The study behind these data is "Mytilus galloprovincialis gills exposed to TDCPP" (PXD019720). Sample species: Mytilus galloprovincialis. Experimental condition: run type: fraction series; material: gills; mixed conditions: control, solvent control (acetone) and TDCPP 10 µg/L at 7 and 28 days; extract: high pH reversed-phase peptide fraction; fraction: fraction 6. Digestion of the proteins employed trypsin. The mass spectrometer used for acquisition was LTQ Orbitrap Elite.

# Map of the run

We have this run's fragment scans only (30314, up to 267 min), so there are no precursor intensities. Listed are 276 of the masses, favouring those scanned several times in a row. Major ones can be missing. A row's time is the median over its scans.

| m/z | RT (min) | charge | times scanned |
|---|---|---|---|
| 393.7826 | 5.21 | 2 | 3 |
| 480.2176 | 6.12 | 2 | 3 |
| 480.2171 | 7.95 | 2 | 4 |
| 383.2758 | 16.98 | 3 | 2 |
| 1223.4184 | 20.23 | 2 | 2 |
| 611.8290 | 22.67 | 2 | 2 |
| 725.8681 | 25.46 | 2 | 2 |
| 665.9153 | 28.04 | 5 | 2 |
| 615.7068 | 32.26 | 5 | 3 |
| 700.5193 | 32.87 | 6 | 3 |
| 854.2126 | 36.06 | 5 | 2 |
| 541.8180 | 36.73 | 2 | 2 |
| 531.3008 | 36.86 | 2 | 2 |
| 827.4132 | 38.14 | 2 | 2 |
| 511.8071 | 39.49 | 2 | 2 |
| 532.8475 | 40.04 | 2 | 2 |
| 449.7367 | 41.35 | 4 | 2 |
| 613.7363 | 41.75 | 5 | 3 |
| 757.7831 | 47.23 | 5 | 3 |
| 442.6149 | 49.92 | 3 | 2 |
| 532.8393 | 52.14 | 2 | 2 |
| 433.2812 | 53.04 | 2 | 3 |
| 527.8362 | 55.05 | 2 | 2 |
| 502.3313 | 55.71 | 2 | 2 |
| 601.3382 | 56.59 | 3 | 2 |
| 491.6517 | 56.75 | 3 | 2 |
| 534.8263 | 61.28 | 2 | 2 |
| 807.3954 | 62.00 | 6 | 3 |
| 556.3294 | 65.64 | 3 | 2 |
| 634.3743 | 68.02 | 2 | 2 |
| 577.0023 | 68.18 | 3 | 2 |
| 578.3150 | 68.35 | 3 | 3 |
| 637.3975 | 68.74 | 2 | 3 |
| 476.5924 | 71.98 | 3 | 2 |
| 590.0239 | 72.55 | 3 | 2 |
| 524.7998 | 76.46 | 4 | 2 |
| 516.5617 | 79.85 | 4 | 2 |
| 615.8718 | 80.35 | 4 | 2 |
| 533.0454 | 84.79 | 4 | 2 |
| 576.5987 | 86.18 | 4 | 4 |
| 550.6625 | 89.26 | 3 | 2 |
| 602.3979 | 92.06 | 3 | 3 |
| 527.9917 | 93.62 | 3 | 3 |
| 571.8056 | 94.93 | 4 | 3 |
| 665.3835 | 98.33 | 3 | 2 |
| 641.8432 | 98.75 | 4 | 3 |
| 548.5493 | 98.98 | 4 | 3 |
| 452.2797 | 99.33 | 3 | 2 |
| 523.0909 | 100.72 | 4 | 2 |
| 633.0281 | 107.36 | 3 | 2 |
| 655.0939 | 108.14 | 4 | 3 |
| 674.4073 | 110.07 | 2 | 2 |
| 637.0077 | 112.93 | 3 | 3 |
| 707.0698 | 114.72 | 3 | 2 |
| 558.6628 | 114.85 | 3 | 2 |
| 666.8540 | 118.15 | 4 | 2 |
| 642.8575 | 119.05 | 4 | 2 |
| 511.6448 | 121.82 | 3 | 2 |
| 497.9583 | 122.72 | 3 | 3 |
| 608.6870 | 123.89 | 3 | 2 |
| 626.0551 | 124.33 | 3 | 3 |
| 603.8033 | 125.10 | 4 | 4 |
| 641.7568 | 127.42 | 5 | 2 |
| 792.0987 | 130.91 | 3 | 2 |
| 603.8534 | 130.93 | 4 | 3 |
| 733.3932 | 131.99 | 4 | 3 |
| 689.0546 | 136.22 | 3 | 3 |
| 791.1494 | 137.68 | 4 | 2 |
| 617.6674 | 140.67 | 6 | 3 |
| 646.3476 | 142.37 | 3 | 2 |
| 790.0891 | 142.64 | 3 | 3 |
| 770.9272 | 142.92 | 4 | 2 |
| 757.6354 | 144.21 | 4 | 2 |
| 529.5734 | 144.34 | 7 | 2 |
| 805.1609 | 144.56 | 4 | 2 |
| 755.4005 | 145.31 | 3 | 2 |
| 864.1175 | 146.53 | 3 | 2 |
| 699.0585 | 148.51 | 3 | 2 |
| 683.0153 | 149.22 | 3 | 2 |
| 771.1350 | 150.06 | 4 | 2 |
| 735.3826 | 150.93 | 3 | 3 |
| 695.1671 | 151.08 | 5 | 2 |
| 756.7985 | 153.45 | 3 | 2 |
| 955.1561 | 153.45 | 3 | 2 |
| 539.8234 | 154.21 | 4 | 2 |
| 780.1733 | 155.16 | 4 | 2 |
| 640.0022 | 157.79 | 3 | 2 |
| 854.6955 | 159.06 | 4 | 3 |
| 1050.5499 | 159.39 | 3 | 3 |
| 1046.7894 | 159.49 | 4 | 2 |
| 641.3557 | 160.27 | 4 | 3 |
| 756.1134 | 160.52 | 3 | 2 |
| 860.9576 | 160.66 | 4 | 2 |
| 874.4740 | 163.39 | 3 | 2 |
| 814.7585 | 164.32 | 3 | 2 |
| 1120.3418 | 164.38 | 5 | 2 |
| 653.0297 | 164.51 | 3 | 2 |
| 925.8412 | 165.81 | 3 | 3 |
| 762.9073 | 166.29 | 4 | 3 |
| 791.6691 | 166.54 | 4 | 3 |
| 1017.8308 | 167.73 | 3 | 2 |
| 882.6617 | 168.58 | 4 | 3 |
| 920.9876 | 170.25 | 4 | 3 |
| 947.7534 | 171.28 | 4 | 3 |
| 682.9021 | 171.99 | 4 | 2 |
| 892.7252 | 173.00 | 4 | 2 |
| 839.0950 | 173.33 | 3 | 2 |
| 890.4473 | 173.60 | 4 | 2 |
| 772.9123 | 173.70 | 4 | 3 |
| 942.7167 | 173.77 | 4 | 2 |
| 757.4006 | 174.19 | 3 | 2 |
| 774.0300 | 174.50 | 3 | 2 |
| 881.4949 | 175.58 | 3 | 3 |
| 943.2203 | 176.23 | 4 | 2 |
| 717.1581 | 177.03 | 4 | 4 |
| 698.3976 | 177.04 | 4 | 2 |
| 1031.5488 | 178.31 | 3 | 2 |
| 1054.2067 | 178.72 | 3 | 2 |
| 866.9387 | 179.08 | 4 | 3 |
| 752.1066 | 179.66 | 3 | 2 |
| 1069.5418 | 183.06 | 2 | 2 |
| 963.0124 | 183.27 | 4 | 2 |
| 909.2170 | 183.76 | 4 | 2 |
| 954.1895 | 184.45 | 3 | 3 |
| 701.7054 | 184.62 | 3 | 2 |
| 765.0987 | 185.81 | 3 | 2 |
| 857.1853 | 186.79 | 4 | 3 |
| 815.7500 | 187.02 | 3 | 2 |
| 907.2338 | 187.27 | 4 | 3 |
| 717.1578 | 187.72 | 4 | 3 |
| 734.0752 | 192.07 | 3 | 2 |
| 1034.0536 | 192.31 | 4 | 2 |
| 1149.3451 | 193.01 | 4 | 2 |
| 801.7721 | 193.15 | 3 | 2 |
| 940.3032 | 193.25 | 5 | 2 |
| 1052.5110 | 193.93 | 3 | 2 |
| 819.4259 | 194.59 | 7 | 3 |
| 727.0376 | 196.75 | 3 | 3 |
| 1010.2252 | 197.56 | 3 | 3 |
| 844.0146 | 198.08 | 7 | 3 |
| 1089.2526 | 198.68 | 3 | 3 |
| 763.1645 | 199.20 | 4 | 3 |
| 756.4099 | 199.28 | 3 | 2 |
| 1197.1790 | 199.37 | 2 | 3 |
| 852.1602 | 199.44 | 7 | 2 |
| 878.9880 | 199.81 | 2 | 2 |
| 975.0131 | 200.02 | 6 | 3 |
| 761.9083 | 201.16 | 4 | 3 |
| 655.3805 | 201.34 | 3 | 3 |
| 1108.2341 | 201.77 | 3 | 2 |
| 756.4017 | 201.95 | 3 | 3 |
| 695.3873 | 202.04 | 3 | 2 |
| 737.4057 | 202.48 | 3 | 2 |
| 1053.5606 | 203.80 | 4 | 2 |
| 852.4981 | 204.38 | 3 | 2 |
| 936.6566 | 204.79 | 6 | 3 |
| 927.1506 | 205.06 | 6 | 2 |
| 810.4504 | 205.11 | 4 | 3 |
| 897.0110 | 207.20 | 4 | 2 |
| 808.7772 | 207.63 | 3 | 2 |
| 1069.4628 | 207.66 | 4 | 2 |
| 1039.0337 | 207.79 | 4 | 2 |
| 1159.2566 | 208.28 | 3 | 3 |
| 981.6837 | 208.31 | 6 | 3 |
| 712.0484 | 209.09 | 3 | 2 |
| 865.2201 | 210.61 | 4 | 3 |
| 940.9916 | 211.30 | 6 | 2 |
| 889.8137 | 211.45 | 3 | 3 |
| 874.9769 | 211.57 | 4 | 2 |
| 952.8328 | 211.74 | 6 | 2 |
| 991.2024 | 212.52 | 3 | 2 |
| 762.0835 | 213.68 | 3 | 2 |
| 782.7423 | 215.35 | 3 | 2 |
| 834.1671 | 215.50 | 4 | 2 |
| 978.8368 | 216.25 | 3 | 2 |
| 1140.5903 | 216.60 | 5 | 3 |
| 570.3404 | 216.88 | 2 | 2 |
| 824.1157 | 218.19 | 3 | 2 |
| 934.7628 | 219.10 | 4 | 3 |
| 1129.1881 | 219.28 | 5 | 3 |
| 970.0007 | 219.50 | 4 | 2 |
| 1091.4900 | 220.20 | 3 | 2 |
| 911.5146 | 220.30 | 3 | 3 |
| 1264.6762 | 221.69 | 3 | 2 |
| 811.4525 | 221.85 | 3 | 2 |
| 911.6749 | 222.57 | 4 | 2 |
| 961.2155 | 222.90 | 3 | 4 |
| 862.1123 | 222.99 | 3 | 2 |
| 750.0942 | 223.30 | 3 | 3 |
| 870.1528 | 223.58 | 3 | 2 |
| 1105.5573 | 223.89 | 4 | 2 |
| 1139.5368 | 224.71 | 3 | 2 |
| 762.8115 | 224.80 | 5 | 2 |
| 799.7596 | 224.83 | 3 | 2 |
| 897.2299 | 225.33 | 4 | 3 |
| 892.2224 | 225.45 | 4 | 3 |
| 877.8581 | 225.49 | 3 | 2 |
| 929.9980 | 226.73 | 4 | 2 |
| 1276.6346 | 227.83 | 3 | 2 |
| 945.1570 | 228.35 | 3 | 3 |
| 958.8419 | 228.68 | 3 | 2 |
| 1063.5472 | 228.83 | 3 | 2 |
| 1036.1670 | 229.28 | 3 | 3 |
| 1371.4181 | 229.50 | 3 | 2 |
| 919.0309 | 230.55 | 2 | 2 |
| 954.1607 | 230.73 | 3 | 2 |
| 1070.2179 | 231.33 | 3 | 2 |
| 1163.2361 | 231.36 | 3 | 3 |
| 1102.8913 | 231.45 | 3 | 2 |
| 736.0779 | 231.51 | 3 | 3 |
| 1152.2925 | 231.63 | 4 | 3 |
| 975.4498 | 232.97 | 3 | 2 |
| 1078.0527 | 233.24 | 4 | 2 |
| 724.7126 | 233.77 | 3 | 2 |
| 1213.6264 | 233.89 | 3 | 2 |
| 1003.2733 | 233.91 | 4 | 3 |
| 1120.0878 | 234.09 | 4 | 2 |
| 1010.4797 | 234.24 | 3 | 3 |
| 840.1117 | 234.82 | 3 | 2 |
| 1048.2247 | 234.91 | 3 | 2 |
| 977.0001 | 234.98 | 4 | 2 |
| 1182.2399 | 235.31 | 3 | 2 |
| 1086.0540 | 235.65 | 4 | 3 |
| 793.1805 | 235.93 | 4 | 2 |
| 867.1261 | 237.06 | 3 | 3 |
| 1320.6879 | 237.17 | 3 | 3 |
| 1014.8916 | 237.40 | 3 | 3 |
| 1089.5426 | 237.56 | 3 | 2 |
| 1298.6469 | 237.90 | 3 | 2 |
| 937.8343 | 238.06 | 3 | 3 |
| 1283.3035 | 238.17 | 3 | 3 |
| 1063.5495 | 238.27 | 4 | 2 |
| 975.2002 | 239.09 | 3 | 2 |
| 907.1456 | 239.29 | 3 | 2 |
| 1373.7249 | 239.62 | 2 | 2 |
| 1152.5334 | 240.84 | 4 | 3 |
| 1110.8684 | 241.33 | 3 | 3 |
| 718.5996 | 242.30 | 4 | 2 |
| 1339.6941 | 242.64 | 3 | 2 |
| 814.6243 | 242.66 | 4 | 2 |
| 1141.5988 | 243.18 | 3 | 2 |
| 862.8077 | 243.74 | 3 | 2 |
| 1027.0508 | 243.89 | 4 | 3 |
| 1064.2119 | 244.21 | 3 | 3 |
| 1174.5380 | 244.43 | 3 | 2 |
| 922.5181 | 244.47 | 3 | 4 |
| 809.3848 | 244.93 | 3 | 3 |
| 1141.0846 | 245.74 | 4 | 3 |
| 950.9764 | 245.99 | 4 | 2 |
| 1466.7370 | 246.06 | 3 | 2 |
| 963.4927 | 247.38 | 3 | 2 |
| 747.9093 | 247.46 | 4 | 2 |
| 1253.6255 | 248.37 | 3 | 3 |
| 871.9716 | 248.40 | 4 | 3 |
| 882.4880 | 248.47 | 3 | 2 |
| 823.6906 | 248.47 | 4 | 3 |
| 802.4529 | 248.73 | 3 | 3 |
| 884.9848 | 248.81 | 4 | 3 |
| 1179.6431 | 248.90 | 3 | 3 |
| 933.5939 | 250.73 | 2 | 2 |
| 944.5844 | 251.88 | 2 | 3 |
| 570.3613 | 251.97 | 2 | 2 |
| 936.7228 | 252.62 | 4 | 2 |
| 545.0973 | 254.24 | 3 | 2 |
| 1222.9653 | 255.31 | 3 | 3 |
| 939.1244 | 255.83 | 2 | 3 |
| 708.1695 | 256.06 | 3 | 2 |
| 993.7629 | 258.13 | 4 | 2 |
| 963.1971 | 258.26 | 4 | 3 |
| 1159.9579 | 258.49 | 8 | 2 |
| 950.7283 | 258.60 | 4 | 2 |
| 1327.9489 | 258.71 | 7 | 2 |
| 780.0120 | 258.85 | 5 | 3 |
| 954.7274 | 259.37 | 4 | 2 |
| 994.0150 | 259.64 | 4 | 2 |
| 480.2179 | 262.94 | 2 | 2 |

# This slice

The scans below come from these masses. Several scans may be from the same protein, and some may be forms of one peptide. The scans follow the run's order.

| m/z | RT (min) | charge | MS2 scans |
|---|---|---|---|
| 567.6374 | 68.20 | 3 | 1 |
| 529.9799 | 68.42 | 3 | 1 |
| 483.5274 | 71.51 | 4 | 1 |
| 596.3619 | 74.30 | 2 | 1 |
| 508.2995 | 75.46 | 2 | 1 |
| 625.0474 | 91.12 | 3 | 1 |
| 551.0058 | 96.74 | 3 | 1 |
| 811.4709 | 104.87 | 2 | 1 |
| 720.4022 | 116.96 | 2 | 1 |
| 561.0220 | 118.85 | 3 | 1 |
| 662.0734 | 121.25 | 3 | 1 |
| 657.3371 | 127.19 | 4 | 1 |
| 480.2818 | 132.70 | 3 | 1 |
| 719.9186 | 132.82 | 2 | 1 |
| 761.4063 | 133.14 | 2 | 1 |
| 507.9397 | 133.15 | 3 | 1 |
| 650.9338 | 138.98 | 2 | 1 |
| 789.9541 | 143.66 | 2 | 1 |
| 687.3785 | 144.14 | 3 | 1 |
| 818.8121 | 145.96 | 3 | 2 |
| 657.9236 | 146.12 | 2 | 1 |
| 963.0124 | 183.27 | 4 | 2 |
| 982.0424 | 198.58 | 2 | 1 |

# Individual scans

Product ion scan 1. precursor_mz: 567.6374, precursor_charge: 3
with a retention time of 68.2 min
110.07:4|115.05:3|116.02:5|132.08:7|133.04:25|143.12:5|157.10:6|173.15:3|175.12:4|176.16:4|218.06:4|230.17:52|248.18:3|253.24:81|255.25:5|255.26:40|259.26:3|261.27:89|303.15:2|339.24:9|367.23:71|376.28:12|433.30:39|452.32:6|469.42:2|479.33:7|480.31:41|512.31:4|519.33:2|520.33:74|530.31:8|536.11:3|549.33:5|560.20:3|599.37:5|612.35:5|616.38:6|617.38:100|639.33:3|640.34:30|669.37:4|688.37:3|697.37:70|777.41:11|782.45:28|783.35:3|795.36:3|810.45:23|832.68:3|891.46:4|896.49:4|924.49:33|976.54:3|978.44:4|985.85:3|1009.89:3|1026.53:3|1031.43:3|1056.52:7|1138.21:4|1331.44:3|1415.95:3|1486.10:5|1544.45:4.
Peak identities: 110.07 Imm-H | 133.04 Imm-C(cam) | 218.06 int(C[+57.0215]G) | 230.17 cleaved tag | 339.24 a1 | 367.23 b1 | 376.28 y1 | 433.30 y2 | 452.32 a2 | 480.31 b2 | 520.33 y3 | 599.37 y4-H2O | 612.35 a3 | 617.38 y4 | 640.34 b3 | 669.37 a4 | 697.37 b4 | 777.41 y5 | 782.45 a5 | 810.45 b5 | 891.46 y6 | 896.49 a6 | 924.49 b6
Peptide matches:
1. [+229.1629]-HIC[+57.0215]GLNC[+57.0215]PSGK[+229.1629] (confidence 0.75)
2. something else (confidence 0.25)

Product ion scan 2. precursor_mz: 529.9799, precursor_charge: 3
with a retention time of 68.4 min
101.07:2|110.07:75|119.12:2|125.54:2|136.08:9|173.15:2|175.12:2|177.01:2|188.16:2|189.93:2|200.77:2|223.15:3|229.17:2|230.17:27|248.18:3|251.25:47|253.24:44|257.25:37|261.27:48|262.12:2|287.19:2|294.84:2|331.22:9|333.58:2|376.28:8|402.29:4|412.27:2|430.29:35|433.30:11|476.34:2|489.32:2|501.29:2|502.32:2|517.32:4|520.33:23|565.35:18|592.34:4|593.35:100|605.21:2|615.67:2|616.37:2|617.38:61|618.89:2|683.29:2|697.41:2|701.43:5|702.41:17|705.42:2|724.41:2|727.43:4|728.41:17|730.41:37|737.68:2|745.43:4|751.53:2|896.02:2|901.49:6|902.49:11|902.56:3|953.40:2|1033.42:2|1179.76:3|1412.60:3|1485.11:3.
Peak identities: 101.07 Imm-Q | 110.07 Imm-H | 136.08 Imm-Y | 230.17 cleaved tag | 331.22 b1 | 376.28 y1 | 402.29 a2 | 412.27 b2-H2O | 430.29 b2 | 433.30 y2 | 502.32 y3-H2O | 520.33 y3 | 565.35 a3 | 593.35 b3 | 617.38 y4 | 702.41 a4 | 727.43 y5-H2O | 728.41 y5-NH3 | 730.41 b4 | 745.43 y5
Peptide matches:
1. [+229.1629]-TVYHIQPSGK[+229.1629] (confidence 0.99)

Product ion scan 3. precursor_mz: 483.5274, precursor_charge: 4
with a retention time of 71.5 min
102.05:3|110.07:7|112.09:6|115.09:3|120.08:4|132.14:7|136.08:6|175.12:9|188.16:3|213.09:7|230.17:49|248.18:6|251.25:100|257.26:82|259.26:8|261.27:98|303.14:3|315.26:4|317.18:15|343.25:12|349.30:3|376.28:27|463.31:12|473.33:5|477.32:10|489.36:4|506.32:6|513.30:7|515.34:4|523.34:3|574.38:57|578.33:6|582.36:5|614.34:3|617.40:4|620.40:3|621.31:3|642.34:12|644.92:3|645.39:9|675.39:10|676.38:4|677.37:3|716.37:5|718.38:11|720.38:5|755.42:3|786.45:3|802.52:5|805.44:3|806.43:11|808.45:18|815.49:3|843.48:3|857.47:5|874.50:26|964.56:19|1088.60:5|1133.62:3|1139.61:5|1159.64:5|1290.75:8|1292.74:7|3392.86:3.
Peak identities: 102.05 Imm-E | 112.09 Imm-R-NH3 | 230.17 cleaved tag | 376.28 y1 | 463.31 y2 | 513.30 b3-NH3 | 578.33 y3 | 642.34 b4-NH3 | 675.39 y4 | 677.37 b10^2+ | 755.42 b5-NH3 | 815.49 a6 | 843.48 b6 | 1088.60 y7 | 1159.64 y8
Peptide matches:
1. [+229.1629]-RSGELAWARPDSK[+229.1629] (confidence 0.90)

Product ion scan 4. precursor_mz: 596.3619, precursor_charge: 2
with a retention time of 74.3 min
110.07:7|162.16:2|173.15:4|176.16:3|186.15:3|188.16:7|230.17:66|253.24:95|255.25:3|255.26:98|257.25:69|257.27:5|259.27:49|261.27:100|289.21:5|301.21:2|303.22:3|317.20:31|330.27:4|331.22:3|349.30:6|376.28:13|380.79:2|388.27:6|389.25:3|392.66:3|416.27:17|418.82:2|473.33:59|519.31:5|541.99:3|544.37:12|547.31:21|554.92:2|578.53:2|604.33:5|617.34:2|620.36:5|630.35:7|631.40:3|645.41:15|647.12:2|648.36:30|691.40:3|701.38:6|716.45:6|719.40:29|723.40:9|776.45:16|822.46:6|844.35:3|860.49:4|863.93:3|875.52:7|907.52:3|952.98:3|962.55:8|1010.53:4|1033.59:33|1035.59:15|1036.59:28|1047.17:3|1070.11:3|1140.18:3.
Peak identities: 230.17 cleaved tag | 289.21 a1 | 317.20 b1 | 376.28 y1 | 388.27 a2 | 416.27 b2 | 473.33 y2 | 519.31 a3 | 544.37 y3 | 547.31 b3 | 620.36 a4 | 630.35 b4-H2O | 645.41 y4 | 648.36 b4 | 691.40 a5 | 701.38 b5-H2O | 719.40 b5 | 776.45 y5 | 875.52 y6
Peptide matches:
1. [+229.1629]-SVMTAPK[+229.1629] (confidence 0.99)

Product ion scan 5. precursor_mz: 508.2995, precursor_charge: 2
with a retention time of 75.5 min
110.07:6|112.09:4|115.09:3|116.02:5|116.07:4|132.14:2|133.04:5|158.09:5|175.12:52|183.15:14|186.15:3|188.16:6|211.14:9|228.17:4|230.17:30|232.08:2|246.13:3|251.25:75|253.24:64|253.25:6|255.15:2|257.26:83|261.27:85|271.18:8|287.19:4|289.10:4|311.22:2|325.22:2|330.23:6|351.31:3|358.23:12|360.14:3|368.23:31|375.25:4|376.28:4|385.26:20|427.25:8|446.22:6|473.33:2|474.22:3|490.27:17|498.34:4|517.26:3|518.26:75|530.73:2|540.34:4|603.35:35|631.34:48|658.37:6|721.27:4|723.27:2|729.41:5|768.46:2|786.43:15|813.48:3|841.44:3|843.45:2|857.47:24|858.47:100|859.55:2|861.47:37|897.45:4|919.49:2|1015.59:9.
Peak identities: 112.09 Imm-R-NH3 | 133.04 Imm-C(cam) | 158.09 y1-NH3 | 175.12 y1 | 230.17 cleaved tag | 271.18 y2-NH3 | 287.19 b1 | 330.23 a2 | 358.23 b2 | 368.23 y3-NH3 | 385.26 y3 | 490.27 a3 | 498.34 y4 | 518.26 b3 | 603.35 a4 | 631.34 b4 | 658.37 y5 | 729.41 y6 | 1015.59 prec
Peptide matches:
1. [+229.1629]-GAC[+57.0215]IPLR (confidence 0.99)

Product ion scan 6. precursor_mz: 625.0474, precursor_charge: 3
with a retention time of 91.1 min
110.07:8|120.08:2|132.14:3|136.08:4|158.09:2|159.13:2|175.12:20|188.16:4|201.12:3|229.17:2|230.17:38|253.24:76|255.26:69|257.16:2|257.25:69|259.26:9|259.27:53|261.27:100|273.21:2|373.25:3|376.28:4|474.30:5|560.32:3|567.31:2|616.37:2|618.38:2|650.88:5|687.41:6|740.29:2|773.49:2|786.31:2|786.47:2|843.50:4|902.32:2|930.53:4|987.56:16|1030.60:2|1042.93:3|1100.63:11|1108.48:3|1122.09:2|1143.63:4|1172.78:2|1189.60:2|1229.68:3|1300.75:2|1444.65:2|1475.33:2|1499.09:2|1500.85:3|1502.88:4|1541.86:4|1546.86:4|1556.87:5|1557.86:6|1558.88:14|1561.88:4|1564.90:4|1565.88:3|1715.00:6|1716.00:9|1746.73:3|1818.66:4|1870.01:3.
Peak identities: 158.09 y1-NH3 | 175.12 y1 | 230.17 cleaved tag | 257.16 y2-NH3 | 373.25 y3 | 474.30 y4 | 650.88 b9^2+ | 687.41 y6 | 773.49 b3 | 786.47 y7 | 843.50 y8 | 930.53 y9 | 987.56 y10 | 1100.63 y11 | 1229.68 y12 | 1300.75 b9 | 1500.85 b11
Peptide matches:
1. [+229.1629]-GK[+229.1629]EIGSGVNVTVVR (confidence 0.90)

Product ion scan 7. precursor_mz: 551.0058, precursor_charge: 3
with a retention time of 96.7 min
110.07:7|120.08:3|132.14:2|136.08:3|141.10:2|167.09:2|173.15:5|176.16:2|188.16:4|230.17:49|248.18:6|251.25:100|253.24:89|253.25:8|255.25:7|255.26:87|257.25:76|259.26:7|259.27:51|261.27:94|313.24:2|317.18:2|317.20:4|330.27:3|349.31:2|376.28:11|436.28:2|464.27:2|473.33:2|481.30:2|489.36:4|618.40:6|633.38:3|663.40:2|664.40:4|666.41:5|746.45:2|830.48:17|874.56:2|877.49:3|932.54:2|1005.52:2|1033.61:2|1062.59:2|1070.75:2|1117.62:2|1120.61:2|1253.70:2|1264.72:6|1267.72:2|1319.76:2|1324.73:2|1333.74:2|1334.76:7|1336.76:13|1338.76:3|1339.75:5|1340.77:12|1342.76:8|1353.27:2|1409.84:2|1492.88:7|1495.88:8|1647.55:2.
Peak identities: 120.08 Imm-F | 230.17 cleaved tag | 317.20 b1 | 376.28 y1 | 436.28 a2 | 464.27 b2 | 489.36 y2 | 618.40 y3 | 830.48 y5 | 1033.61 b5
Peptide matches:
1. [+229.1629]-SFK[+229.1629]PDELK[+229.1629] (confidence 0.90)

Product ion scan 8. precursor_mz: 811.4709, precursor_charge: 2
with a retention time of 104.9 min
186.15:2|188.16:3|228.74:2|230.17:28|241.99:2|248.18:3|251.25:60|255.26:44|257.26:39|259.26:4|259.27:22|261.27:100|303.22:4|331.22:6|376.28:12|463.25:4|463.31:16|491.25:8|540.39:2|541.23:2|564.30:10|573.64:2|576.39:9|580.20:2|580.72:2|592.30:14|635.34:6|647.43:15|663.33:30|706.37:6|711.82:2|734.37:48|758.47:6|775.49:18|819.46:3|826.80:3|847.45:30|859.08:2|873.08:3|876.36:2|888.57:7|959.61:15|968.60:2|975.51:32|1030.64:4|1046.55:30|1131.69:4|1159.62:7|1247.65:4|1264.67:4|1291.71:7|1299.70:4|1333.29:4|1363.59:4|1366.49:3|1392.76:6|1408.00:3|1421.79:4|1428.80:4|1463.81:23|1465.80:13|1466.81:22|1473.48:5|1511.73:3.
Peak identities: 230.17 cleaved tag | 303.22 a1 | 331.22 b1 | 376.28 y1 | 463.25 a2 | 463.31 y2 | 491.25 b2 | 564.30 a3 | 576.39 y3 | 592.30 b3 | 635.34 a4 | 647.43 y4 | 663.33 b4 | 706.37 a5 | 734.37 b5 | 758.47 y5-NH3 | 775.49 y5 | 819.46 a6 | 847.45 b6 | 888.57 y6 | 959.61 y7 | 975.51 b7 | 1030.64 y8 | 1046.55 b8 | 1131.69 y9 | 1291.71 y10
Peptide matches:
1. [+229.1629]-TC[+57.0215]TAAIQAISK[+229.1629] (confidence 0.99)

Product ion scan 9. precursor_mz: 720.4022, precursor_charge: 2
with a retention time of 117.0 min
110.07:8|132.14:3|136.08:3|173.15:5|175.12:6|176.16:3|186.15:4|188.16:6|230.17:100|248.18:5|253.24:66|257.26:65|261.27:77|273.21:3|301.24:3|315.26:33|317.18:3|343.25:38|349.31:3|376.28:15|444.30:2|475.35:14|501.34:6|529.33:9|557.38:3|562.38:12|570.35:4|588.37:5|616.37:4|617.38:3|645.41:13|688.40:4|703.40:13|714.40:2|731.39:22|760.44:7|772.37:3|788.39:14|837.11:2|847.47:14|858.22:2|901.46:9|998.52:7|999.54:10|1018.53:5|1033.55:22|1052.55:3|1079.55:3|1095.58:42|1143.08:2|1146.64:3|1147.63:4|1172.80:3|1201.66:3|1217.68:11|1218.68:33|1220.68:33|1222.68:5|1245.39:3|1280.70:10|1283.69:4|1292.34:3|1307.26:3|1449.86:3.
Peak identities: 230.17 cleaved tag | 315.26 a1 | 343.25 b1 | 376.28 y1 | 475.35 y2 | 501.34 a2 | 529.33 b2 | 562.38 y3 | 588.37 a3 | 616.37 b3 | 645.41 y4-CH4SO | 688.40 prec-CH4SO^2+ | 703.40 a4 | 731.39 b4 | 760.44 y5-CH4SO | 847.47 y6-CH4SO | 901.46 b6-CH4SO | 1033.55 y7-CH4SO | 1079.55 y7-H2O
Peptide matches:
1. [+229.1629]-LWSDM[+15.9949]SVK[+229.1629] (confidence 0.99)

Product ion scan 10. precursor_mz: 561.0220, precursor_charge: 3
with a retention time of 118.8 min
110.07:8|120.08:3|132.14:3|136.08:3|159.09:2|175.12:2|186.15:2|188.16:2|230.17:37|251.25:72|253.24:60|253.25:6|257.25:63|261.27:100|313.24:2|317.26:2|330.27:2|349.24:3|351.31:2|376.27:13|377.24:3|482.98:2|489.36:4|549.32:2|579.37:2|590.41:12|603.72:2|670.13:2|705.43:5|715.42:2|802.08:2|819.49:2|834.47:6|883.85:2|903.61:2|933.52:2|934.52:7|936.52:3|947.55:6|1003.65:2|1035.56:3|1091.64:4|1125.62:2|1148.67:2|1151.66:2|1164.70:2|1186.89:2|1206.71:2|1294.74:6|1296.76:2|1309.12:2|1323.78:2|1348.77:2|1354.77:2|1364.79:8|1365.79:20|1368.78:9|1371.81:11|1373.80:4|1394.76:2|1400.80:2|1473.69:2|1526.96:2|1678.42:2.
Peak identities: 120.08 Imm-F | 230.17 cleaved tag | 349.24 a1 | 376.27 y1 | 377.24 b1 | 489.36 y2 | 590.41 y3 | 705.43 y4 | 834.47 y5 | 947.55 y6 | 1091.64 b5
Peptide matches:
1. [+229.1629]-FK[+229.1629]LEDTLK[+229.1629] (confidence 0.90)

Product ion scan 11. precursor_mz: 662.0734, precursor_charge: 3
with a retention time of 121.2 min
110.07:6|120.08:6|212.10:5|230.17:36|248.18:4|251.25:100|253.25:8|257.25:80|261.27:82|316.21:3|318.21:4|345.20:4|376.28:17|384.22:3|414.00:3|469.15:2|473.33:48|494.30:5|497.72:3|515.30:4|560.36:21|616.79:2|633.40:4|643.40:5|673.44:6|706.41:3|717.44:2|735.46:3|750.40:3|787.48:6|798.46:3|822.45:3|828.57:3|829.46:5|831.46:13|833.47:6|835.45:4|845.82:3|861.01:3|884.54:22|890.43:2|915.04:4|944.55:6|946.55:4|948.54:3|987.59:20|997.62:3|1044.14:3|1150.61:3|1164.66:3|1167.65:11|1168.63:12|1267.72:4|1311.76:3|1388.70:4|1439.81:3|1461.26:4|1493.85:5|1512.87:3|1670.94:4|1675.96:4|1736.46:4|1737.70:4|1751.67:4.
Peak identities: 230.17 cleaved tag | 345.20 b1 | 376.28 y1 | 473.33 y2 | 494.30 b5^2+ | 515.30 b3 | 560.36 y3 | 643.40 int(GIK[+229.1629]D) | 673.44 y4 | 735.46 y9^2+ | 787.48 y5 | 884.54 y6 | 987.59 b5 | 997.62 y7 | 1311.76 b8
Peptide matches:
1. [+229.1629]-DGIK[+229.1629]DLPNISPK[+229.1629] (confidence 0.99)

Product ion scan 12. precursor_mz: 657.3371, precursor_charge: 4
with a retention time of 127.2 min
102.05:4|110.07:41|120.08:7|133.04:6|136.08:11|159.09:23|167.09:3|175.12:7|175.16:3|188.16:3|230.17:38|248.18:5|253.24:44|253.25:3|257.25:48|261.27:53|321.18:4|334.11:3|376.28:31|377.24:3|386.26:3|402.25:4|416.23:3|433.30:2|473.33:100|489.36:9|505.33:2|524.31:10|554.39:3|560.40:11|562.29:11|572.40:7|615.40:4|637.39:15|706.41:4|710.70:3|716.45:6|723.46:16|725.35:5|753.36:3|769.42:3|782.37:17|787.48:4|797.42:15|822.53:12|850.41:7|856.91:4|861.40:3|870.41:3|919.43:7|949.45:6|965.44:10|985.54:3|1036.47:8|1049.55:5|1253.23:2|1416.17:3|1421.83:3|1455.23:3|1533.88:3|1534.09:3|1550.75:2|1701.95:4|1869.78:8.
Peak identities: 102.05 Imm-E | 110.07 Imm-H | 120.08 Imm-F | 133.04 Imm-C(cam) | 136.08 Imm-Y | 159.09 Imm-W | 230.17 cleaved tag | 376.28 y1 | 402.25 b2 | 473.33 y2 | 562.29 b3 | 572.40 y3 | 725.35 b4 | 753.36 b11^2+ | 782.37 b5 | 861.40 b13-H2O^2+ | 870.41 b13^2+ | 919.43 b6
Peptide matches:
1. [+229.1629]-TAC[+57.0215]YGHFGRPEFSWEVPK[+229.1629] (confidence 0.99)
Apparently also in the isolation window: [+229.1629]-FFIC[+57.0215]HADGSGTELMR (3+), giving 175.12 y1 | 524.31 b2 | 637.39 b3 | 797.42 b4 | 850.41 y8 | 965.44 y9 | 1036.47 y10

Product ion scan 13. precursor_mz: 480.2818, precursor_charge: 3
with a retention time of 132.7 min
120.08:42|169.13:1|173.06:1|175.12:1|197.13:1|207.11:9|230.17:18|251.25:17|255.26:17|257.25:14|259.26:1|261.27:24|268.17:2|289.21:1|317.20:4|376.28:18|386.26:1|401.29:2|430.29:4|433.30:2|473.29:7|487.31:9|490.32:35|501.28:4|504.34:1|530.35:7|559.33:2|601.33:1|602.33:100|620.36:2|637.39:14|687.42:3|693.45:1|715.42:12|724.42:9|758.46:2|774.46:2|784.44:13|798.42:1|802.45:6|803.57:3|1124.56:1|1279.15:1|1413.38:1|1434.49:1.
Peak identities: 120.08 Imm-F | 173.06 int(GD) | 230.17 cleaved tag | 289.21 a1 | 317.20 b1 | 376.28 y1 | 430.29 b2 | 473.29 y2-NH3 | 487.31 b3 | 490.32 y2 | 602.33 b4 | 620.36 y3-NH3 | 637.39 y3 | 687.42 a5 | 715.42 b5 | 724.42 y4 | 774.46 a6 | 784.44 b6-H2O | 802.45 b6
Peptide matches:
1. [+229.1629]-SLGDISFNK[+229.1629] (confidence 0.99)

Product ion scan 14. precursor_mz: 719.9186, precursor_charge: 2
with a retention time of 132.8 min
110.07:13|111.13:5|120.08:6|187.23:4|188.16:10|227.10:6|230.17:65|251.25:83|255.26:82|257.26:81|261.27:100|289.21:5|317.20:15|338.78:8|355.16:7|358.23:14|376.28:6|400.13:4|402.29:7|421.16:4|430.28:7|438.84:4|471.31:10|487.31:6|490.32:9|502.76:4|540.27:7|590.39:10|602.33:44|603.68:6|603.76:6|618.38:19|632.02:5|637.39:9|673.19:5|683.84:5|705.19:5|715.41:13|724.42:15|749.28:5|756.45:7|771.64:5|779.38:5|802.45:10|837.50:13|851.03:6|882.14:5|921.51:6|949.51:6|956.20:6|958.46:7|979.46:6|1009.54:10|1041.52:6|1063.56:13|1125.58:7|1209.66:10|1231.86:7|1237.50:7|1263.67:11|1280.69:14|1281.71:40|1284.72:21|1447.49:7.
The same neutral mass as scan 13, in a different charge state and at about the same time. Shared peaks include that scan's b3, b4, b5, b6, y1, y2, y3 and y4.
Peak identities: 120.08 Imm-F | 230.17 cleaved tag | 289.21 a1 | 317.20 b1 | 376.28 y1 | 402.29 a2 | 430.28 b2 | 487.31 b3 | 490.32 y2 | 602.33 b4 | 637.39 y3 | 715.41 b5 | 724.42 y4 | 802.45 b6 | 837.50 y5 | 949.51 b7 | 1009.54 y7 | 1063.56 b8
Peptide matches:
1. [+229.1629]-SLGDISFNK[+229.1629] (confidence 0.99)

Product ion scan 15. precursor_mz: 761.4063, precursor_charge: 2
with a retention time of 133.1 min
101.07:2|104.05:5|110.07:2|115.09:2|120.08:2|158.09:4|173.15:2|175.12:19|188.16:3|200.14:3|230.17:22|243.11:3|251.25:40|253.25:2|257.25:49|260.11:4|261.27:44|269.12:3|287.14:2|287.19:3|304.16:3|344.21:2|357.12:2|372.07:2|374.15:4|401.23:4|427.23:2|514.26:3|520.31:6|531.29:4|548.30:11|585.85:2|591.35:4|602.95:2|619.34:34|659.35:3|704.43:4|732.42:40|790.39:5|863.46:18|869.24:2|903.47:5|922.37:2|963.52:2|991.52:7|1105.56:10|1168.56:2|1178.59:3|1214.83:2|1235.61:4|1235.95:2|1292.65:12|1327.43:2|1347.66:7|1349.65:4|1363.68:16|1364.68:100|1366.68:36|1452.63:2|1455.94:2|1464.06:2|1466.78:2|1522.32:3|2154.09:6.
Peak identities: 101.07 Imm-Q | 104.05 Imm-M | 120.08 Imm-F | 158.09 y1-NH3 | 175.12 y1 | 230.17 cleaved tag | 287.14 y2-NH3 | 287.19 b1 | 304.16 y2 | 344.21 b2 | 374.15 int(MQN) | 401.23 b3 | 514.26 y4-NH3 | 520.31 a4 | 531.29 y4 | 548.30 b4 | 591.35 a5 | 619.34 b5 | 659.35 y5 | 704.43 a6 | 732.42 b6 | 790.39 y6 | 863.46 b7 | 903.47 y7 | 991.52 b8 | 1105.56 b9 | 1178.59 y10 | 1235.61 y11
Peptide matches:
1. [+229.1629]-GGGFALMQNIER (confidence 0.99)

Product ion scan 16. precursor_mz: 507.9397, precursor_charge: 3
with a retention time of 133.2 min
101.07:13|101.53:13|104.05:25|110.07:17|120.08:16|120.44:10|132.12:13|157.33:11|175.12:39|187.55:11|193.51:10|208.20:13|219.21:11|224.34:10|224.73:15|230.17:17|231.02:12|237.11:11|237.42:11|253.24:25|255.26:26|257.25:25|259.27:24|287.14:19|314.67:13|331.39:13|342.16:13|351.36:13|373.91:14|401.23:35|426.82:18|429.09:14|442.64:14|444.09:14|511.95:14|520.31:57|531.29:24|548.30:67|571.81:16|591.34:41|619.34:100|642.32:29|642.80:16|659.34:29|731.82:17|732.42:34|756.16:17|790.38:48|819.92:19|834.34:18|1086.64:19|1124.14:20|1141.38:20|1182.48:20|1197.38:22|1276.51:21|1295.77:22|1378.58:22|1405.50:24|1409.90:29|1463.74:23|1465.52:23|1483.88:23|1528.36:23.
Same neutral mass as scan 15, at another charge and at about the same time. Shared peaks include scan 15's b3, b4, b5, b6, y1, y4, y5 and y6.
Peak identities: 101.07 Imm-Q | 104.05 Imm-M | 120.08 Imm-F | 175.12 y1 | 230.17 cleaved tag | 287.14 y2-NH3 | 401.23 b3 | 520.31 a4 | 531.29 y4 | 548.30 b4 | 591.34 a5 | 619.34 b5 | 642.32 y5-NH3 | 659.34 y5 | 732.42 b6 | 790.38 y6
Peptide matches:
1. [+229.1629]-GGGFALMQNIER (confidence 0.99)

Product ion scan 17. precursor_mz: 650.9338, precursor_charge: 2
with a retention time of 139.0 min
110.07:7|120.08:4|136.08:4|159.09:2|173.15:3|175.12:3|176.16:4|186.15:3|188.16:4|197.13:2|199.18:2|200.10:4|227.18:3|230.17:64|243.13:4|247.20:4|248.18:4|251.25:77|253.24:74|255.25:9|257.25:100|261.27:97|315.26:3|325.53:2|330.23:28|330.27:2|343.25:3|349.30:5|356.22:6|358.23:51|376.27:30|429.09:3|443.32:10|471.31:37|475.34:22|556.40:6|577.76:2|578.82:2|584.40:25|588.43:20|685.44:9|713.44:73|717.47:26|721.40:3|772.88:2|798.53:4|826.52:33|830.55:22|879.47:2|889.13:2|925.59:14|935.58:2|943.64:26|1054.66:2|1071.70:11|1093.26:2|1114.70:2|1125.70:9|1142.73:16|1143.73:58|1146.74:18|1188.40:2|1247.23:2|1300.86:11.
Peak identities: 230.17 cleaved tag | 330.23 a1 | 356.22 int(LLE) | 358.23 b1 | 376.27 y1 | 443.32 a2 | 471.31 b2 | 475.34 y2 | 556.40 a3 | 584.40 b3 | 588.43 y3 | 685.44 a4 | 713.44 b4 | 717.47 y4 | 798.53 a5 | 826.52 b5 | 830.55 y5 | 925.59 b6 | 943.64 y6 | 1300.86 prec
Peptide matches:
1. [+229.1629]-QLLEIVK[+229.1629] (confidence 0.98)

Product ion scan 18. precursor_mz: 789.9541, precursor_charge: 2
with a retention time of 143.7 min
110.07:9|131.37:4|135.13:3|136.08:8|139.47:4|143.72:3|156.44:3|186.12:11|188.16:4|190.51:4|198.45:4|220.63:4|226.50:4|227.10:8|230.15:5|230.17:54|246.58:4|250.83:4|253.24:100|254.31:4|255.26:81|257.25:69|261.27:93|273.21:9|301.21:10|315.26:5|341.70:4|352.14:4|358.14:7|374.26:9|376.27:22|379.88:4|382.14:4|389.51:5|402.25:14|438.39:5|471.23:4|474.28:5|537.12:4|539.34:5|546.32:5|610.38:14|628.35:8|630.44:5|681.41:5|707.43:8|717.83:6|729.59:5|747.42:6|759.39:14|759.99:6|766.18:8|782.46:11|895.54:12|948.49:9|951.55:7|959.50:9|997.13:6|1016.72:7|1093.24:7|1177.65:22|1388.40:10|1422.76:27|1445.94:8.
Peak identities: 230.17 cleaved tag | 273.21 a1 | 301.21 b1 | 374.26 a2 | 376.27 y1 | 402.25 b2 | 628.35 b4 | 707.43 y4 | 759.39 b5 | 951.55 y6 | 959.50 b7 | 1177.65 y8
Peptide matches:
1. [+229.1629]-ATPEMISMIK[+229.1629] (confidence 0.99)

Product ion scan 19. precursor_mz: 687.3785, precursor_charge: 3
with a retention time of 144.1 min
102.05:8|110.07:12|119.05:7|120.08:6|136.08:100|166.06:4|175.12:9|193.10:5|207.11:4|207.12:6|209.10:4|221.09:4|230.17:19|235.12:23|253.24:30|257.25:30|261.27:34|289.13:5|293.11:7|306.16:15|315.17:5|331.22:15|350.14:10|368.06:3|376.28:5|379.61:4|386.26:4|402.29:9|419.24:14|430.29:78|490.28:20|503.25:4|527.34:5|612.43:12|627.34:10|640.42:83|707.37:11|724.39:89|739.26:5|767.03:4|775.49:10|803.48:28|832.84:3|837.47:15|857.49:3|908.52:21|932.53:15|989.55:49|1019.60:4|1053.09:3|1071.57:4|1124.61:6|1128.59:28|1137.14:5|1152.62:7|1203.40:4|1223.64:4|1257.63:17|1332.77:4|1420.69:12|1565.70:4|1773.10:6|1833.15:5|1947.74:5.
Peak identities: none
Peptide matches: none found

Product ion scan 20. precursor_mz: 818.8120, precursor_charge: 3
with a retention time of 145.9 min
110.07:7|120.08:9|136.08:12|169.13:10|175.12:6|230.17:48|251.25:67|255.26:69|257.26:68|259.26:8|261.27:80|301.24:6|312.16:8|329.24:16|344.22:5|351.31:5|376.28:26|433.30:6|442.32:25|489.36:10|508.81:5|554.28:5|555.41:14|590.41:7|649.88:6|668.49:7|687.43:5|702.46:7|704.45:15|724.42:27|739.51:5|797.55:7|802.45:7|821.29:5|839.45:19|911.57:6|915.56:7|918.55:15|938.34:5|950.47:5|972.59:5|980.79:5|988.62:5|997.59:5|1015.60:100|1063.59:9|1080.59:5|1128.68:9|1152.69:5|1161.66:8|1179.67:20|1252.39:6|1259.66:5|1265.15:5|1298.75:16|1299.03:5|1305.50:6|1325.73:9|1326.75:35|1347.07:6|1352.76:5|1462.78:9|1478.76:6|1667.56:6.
Peak identities: 120.08 Imm-F | 136.08 Imm-Y | 230.17 cleaved tag | 312.16 int(PVD) | 344.22 y4-NH3^2+ | 376.28 y1 | 489.36 y2 | 508.81 b5^2+ | 590.41 y3 | 687.43 y4-NH3 | 702.46 b2 | 704.45 y4 | 802.45 y5-NH3 | 915.56 b4 | 918.55 y6 | 997.59 y7-H2O | 1015.60 y7 | 1128.68 y8 | 1161.66 b6-H2O | 1179.67 b6 | 1298.75 a7 | 1326.75 b7
Peptide matches:
1. [+229.1629]-K[+229.1629]DVNTYFIPVDNTLK[+229.1629] (confidence 0.99)

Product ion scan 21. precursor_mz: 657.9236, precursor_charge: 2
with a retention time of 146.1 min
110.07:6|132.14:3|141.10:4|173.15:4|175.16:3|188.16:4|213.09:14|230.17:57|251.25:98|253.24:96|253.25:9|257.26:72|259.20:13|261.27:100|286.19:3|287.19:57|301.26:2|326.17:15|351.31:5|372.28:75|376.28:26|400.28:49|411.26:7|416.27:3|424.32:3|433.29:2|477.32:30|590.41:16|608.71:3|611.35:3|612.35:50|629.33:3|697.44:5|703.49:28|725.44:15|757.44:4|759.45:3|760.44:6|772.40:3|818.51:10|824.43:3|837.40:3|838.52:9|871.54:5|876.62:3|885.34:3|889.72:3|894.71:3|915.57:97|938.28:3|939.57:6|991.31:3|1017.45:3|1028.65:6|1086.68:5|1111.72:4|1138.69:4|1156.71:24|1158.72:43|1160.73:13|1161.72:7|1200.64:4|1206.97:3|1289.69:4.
Peak identities: 213.09 int(PD) | 230.17 cleaved tag | 259.20 a1 | 287.19 b1 | 326.17 int(IPD) | 372.28 a2 | 376.28 y1 | 400.28 b2 | 477.32 y2 | 590.41 y3 | 612.35 b4 | 697.44 a5 | 703.49 y4 | 725.44 b5 | 818.51 y5 | 838.52 b6 | 915.57 y6 | 939.57 b7 | 1028.65 y7
Peptide matches:
1. [+229.1629]-GIPDLLTK[+229.1629] (confidence 0.99)

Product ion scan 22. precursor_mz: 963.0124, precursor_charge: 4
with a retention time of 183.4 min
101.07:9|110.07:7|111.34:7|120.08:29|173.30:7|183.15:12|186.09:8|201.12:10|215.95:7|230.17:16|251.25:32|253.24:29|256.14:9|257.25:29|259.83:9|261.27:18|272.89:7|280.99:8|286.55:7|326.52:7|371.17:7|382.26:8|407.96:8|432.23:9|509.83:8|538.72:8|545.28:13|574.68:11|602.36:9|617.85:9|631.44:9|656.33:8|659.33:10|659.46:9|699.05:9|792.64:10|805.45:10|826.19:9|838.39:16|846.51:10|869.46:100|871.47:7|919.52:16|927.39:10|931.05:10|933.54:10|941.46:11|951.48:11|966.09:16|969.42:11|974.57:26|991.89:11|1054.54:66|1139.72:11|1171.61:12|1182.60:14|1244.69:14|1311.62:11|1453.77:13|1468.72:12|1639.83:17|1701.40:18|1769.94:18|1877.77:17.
Peak identities: 101.07 Imm-Q | 120.08 Imm-F | 230.17 cleaved tag | 371.17 int(PWS) | 545.28 y4 | 659.33 y5 | 869.46 y7 | 919.52 b7 | 1054.54 y9 | 1182.60 y10 | 1244.69 b10 | 1701.40 b30^2+
Peptide matches:
1. VFNGSGK[+229.1629]PIDRGPPVLAEDFLDIQGQPINPWSR (confidence 0.90)

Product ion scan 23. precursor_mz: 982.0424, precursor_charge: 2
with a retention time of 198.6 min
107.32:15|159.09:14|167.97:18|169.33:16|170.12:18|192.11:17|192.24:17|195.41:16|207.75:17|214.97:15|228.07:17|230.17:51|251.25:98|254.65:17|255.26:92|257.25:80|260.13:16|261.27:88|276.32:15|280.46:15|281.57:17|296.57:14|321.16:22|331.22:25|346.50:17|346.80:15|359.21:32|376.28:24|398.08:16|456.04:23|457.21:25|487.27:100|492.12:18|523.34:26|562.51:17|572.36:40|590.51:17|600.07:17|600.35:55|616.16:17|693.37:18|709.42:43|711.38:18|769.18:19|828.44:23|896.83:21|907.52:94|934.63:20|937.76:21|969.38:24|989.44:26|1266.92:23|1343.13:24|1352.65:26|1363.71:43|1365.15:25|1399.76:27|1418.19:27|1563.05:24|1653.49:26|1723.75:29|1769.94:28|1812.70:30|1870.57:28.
Peak identities: 159.09 Imm-W | 230.17 cleaved tag | 331.22 a1 | 359.21 b1 | 376.28 y1 | 457.21 int(PMID) | 487.27 b2 | 523.34 y2 | 572.36 a3 | 600.35 b3 | 709.42 y3 | 828.44 b5 | 907.52 y5 | 1363.71 y9
Peptide matches:
1. [+229.1629]-EQLPMIDPTWFK[+229.1629] (confidence 0.99)

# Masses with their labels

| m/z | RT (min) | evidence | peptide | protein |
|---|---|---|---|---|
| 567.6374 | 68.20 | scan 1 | [+229.1629]-HIC[+57.0215]GLNC[+57.0215]PSGK[+229.1629] (uncertain) | - |
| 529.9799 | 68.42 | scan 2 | [+229.1629]-TVYHIQPSGK[+229.1629] | S-adenosylmethionine synthase (A0A8B6BFG4) |
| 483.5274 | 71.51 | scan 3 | [+229.1629]-RSGELAWARPDSK[+229.1629] | S-adenosylmethionine synthase (A0A8B6BFG4) |
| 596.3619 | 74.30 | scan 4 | [+229.1629]-SVMTAPK[+229.1629] | Uncharacterized protein (A0A8B6D2K8) |
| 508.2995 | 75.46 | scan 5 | [+229.1629]-GAC[+57.0215]IPLR | S-adenosylmethionine synthase (A0A8B6BFG4) |
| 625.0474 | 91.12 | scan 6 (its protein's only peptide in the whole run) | [+229.1629]-GK[+229.1629]EIGSGVNVTVVR | Caspase-3 (A0A8B6H6J3) (rests on one peptide) |
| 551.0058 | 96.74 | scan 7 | [+229.1629]-SFK[+229.1629]PDELK[+229.1629] | Uncharacterized protein (A0A8B6D2K8) |
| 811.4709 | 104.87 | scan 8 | [+229.1629]-TC[+57.0215]TAAIQAISK[+229.1629] | VWFA domain-containing protein (A0A8B6EJF4) |
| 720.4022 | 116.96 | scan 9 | [+229.1629]-LWSDM[+15.9949]SVK[+229.1629] | Beta-hexosaminidase (A0A8B6FAD1) |
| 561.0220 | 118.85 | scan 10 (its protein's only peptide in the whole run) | [+229.1629]-FK[+229.1629]LEDTLK[+229.1629] | Alcohol dehydrogenase-like C-terminal domain-containing protein (A0A8B6H5L0) (rests on one peptide) |
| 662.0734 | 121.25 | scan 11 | [+229.1629]-DGIK[+229.1629]DLPNISPK[+229.1629] | Proteasome subunit beta (A0A8B6CKU0) |
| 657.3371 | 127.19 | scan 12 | [+229.1629]-TAC[+57.0215]YGHFGRPEFSWEVPK[+229.1629] | S-adenosylmethionine synthase (A0A8B6BFG4) |
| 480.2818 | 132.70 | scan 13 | [+229.1629]-SLGDISFNK[+229.1629] | VWFA domain-containing protein (A0A8B6EJF4) |
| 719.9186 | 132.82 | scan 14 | [+229.1629]-SLGDISFNK[+229.1629] | VWFA domain-containing protein (A0A8B6EJF4) |
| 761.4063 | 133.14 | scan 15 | [+229.1629]-GGGFALMQNIER | Transgelin (A0A8B6CXE7) |
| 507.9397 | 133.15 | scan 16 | [+229.1629]-GGGFALMQNIER | Transgelin (A0A8B6CXE7) |
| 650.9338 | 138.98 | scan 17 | [+229.1629]-QLLEIVK[+229.1629] | S-adenosylmethionine synthase (A0A8B6BFG4) |
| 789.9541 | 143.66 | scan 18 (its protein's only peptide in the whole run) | [+229.1629]-ATPEMISMIK[+229.1629] | glutaryl-CoA dehydrogenase (ETF) (A0A8B6GA42) (rests on one peptide) |
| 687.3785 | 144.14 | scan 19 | unassigned | - |
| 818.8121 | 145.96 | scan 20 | [+229.1629]-K[+229.1629]DVNTYFIPVDNTLK[+229.1629] | Hemicentin (A0A8B6H3R2) |
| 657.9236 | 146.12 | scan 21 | [+229.1629]-GIPDLLTK[+229.1629] | Beta-hexosaminidase (A0A8B6FAD1) |
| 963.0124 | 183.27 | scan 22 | VFNGSGK[+229.1629]PIDRGPPVLAEDFLDIQGQPINPWSR | Vacuolar proton pump subunit B (A0A8B6E240) |
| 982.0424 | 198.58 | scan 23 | [+229.1629]-EQLPMIDPTWFK[+229.1629] | Uncharacterized protein (A0A8B6D2K8) |

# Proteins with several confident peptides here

- Scans 2, 3, 5, 12 and 17: 5 peptides of S-adenosylmethionine synthase (MGAL_10B001377, A0A8B6BFG4). These scans cover residues 185-197, 209-215, 256-265, 360-366 and 390-407 of its 411 residues.
- Scans 4, 7 and 23: 3 peptides of Uncharacterized protein (MGAL_10B045587, A0A8B6D2K8). These scans cover residues 199-206, 243-254 and 311-317 of its 334 residues.
- Scans 8, 13 and 14: 2 peptides of VWFA domain-containing protein (MGAL_10B053114, A0A8B6EJF4). These scans cover residues 241-249 and 416-426 of its 432 residues.
- Scans 9 and 21: 2 peptides of Beta-hexosaminidase (MGAL_10B046843, A0A8B6FAD1). These scans cover residues 287-294 and 499-506 of its 545 residues.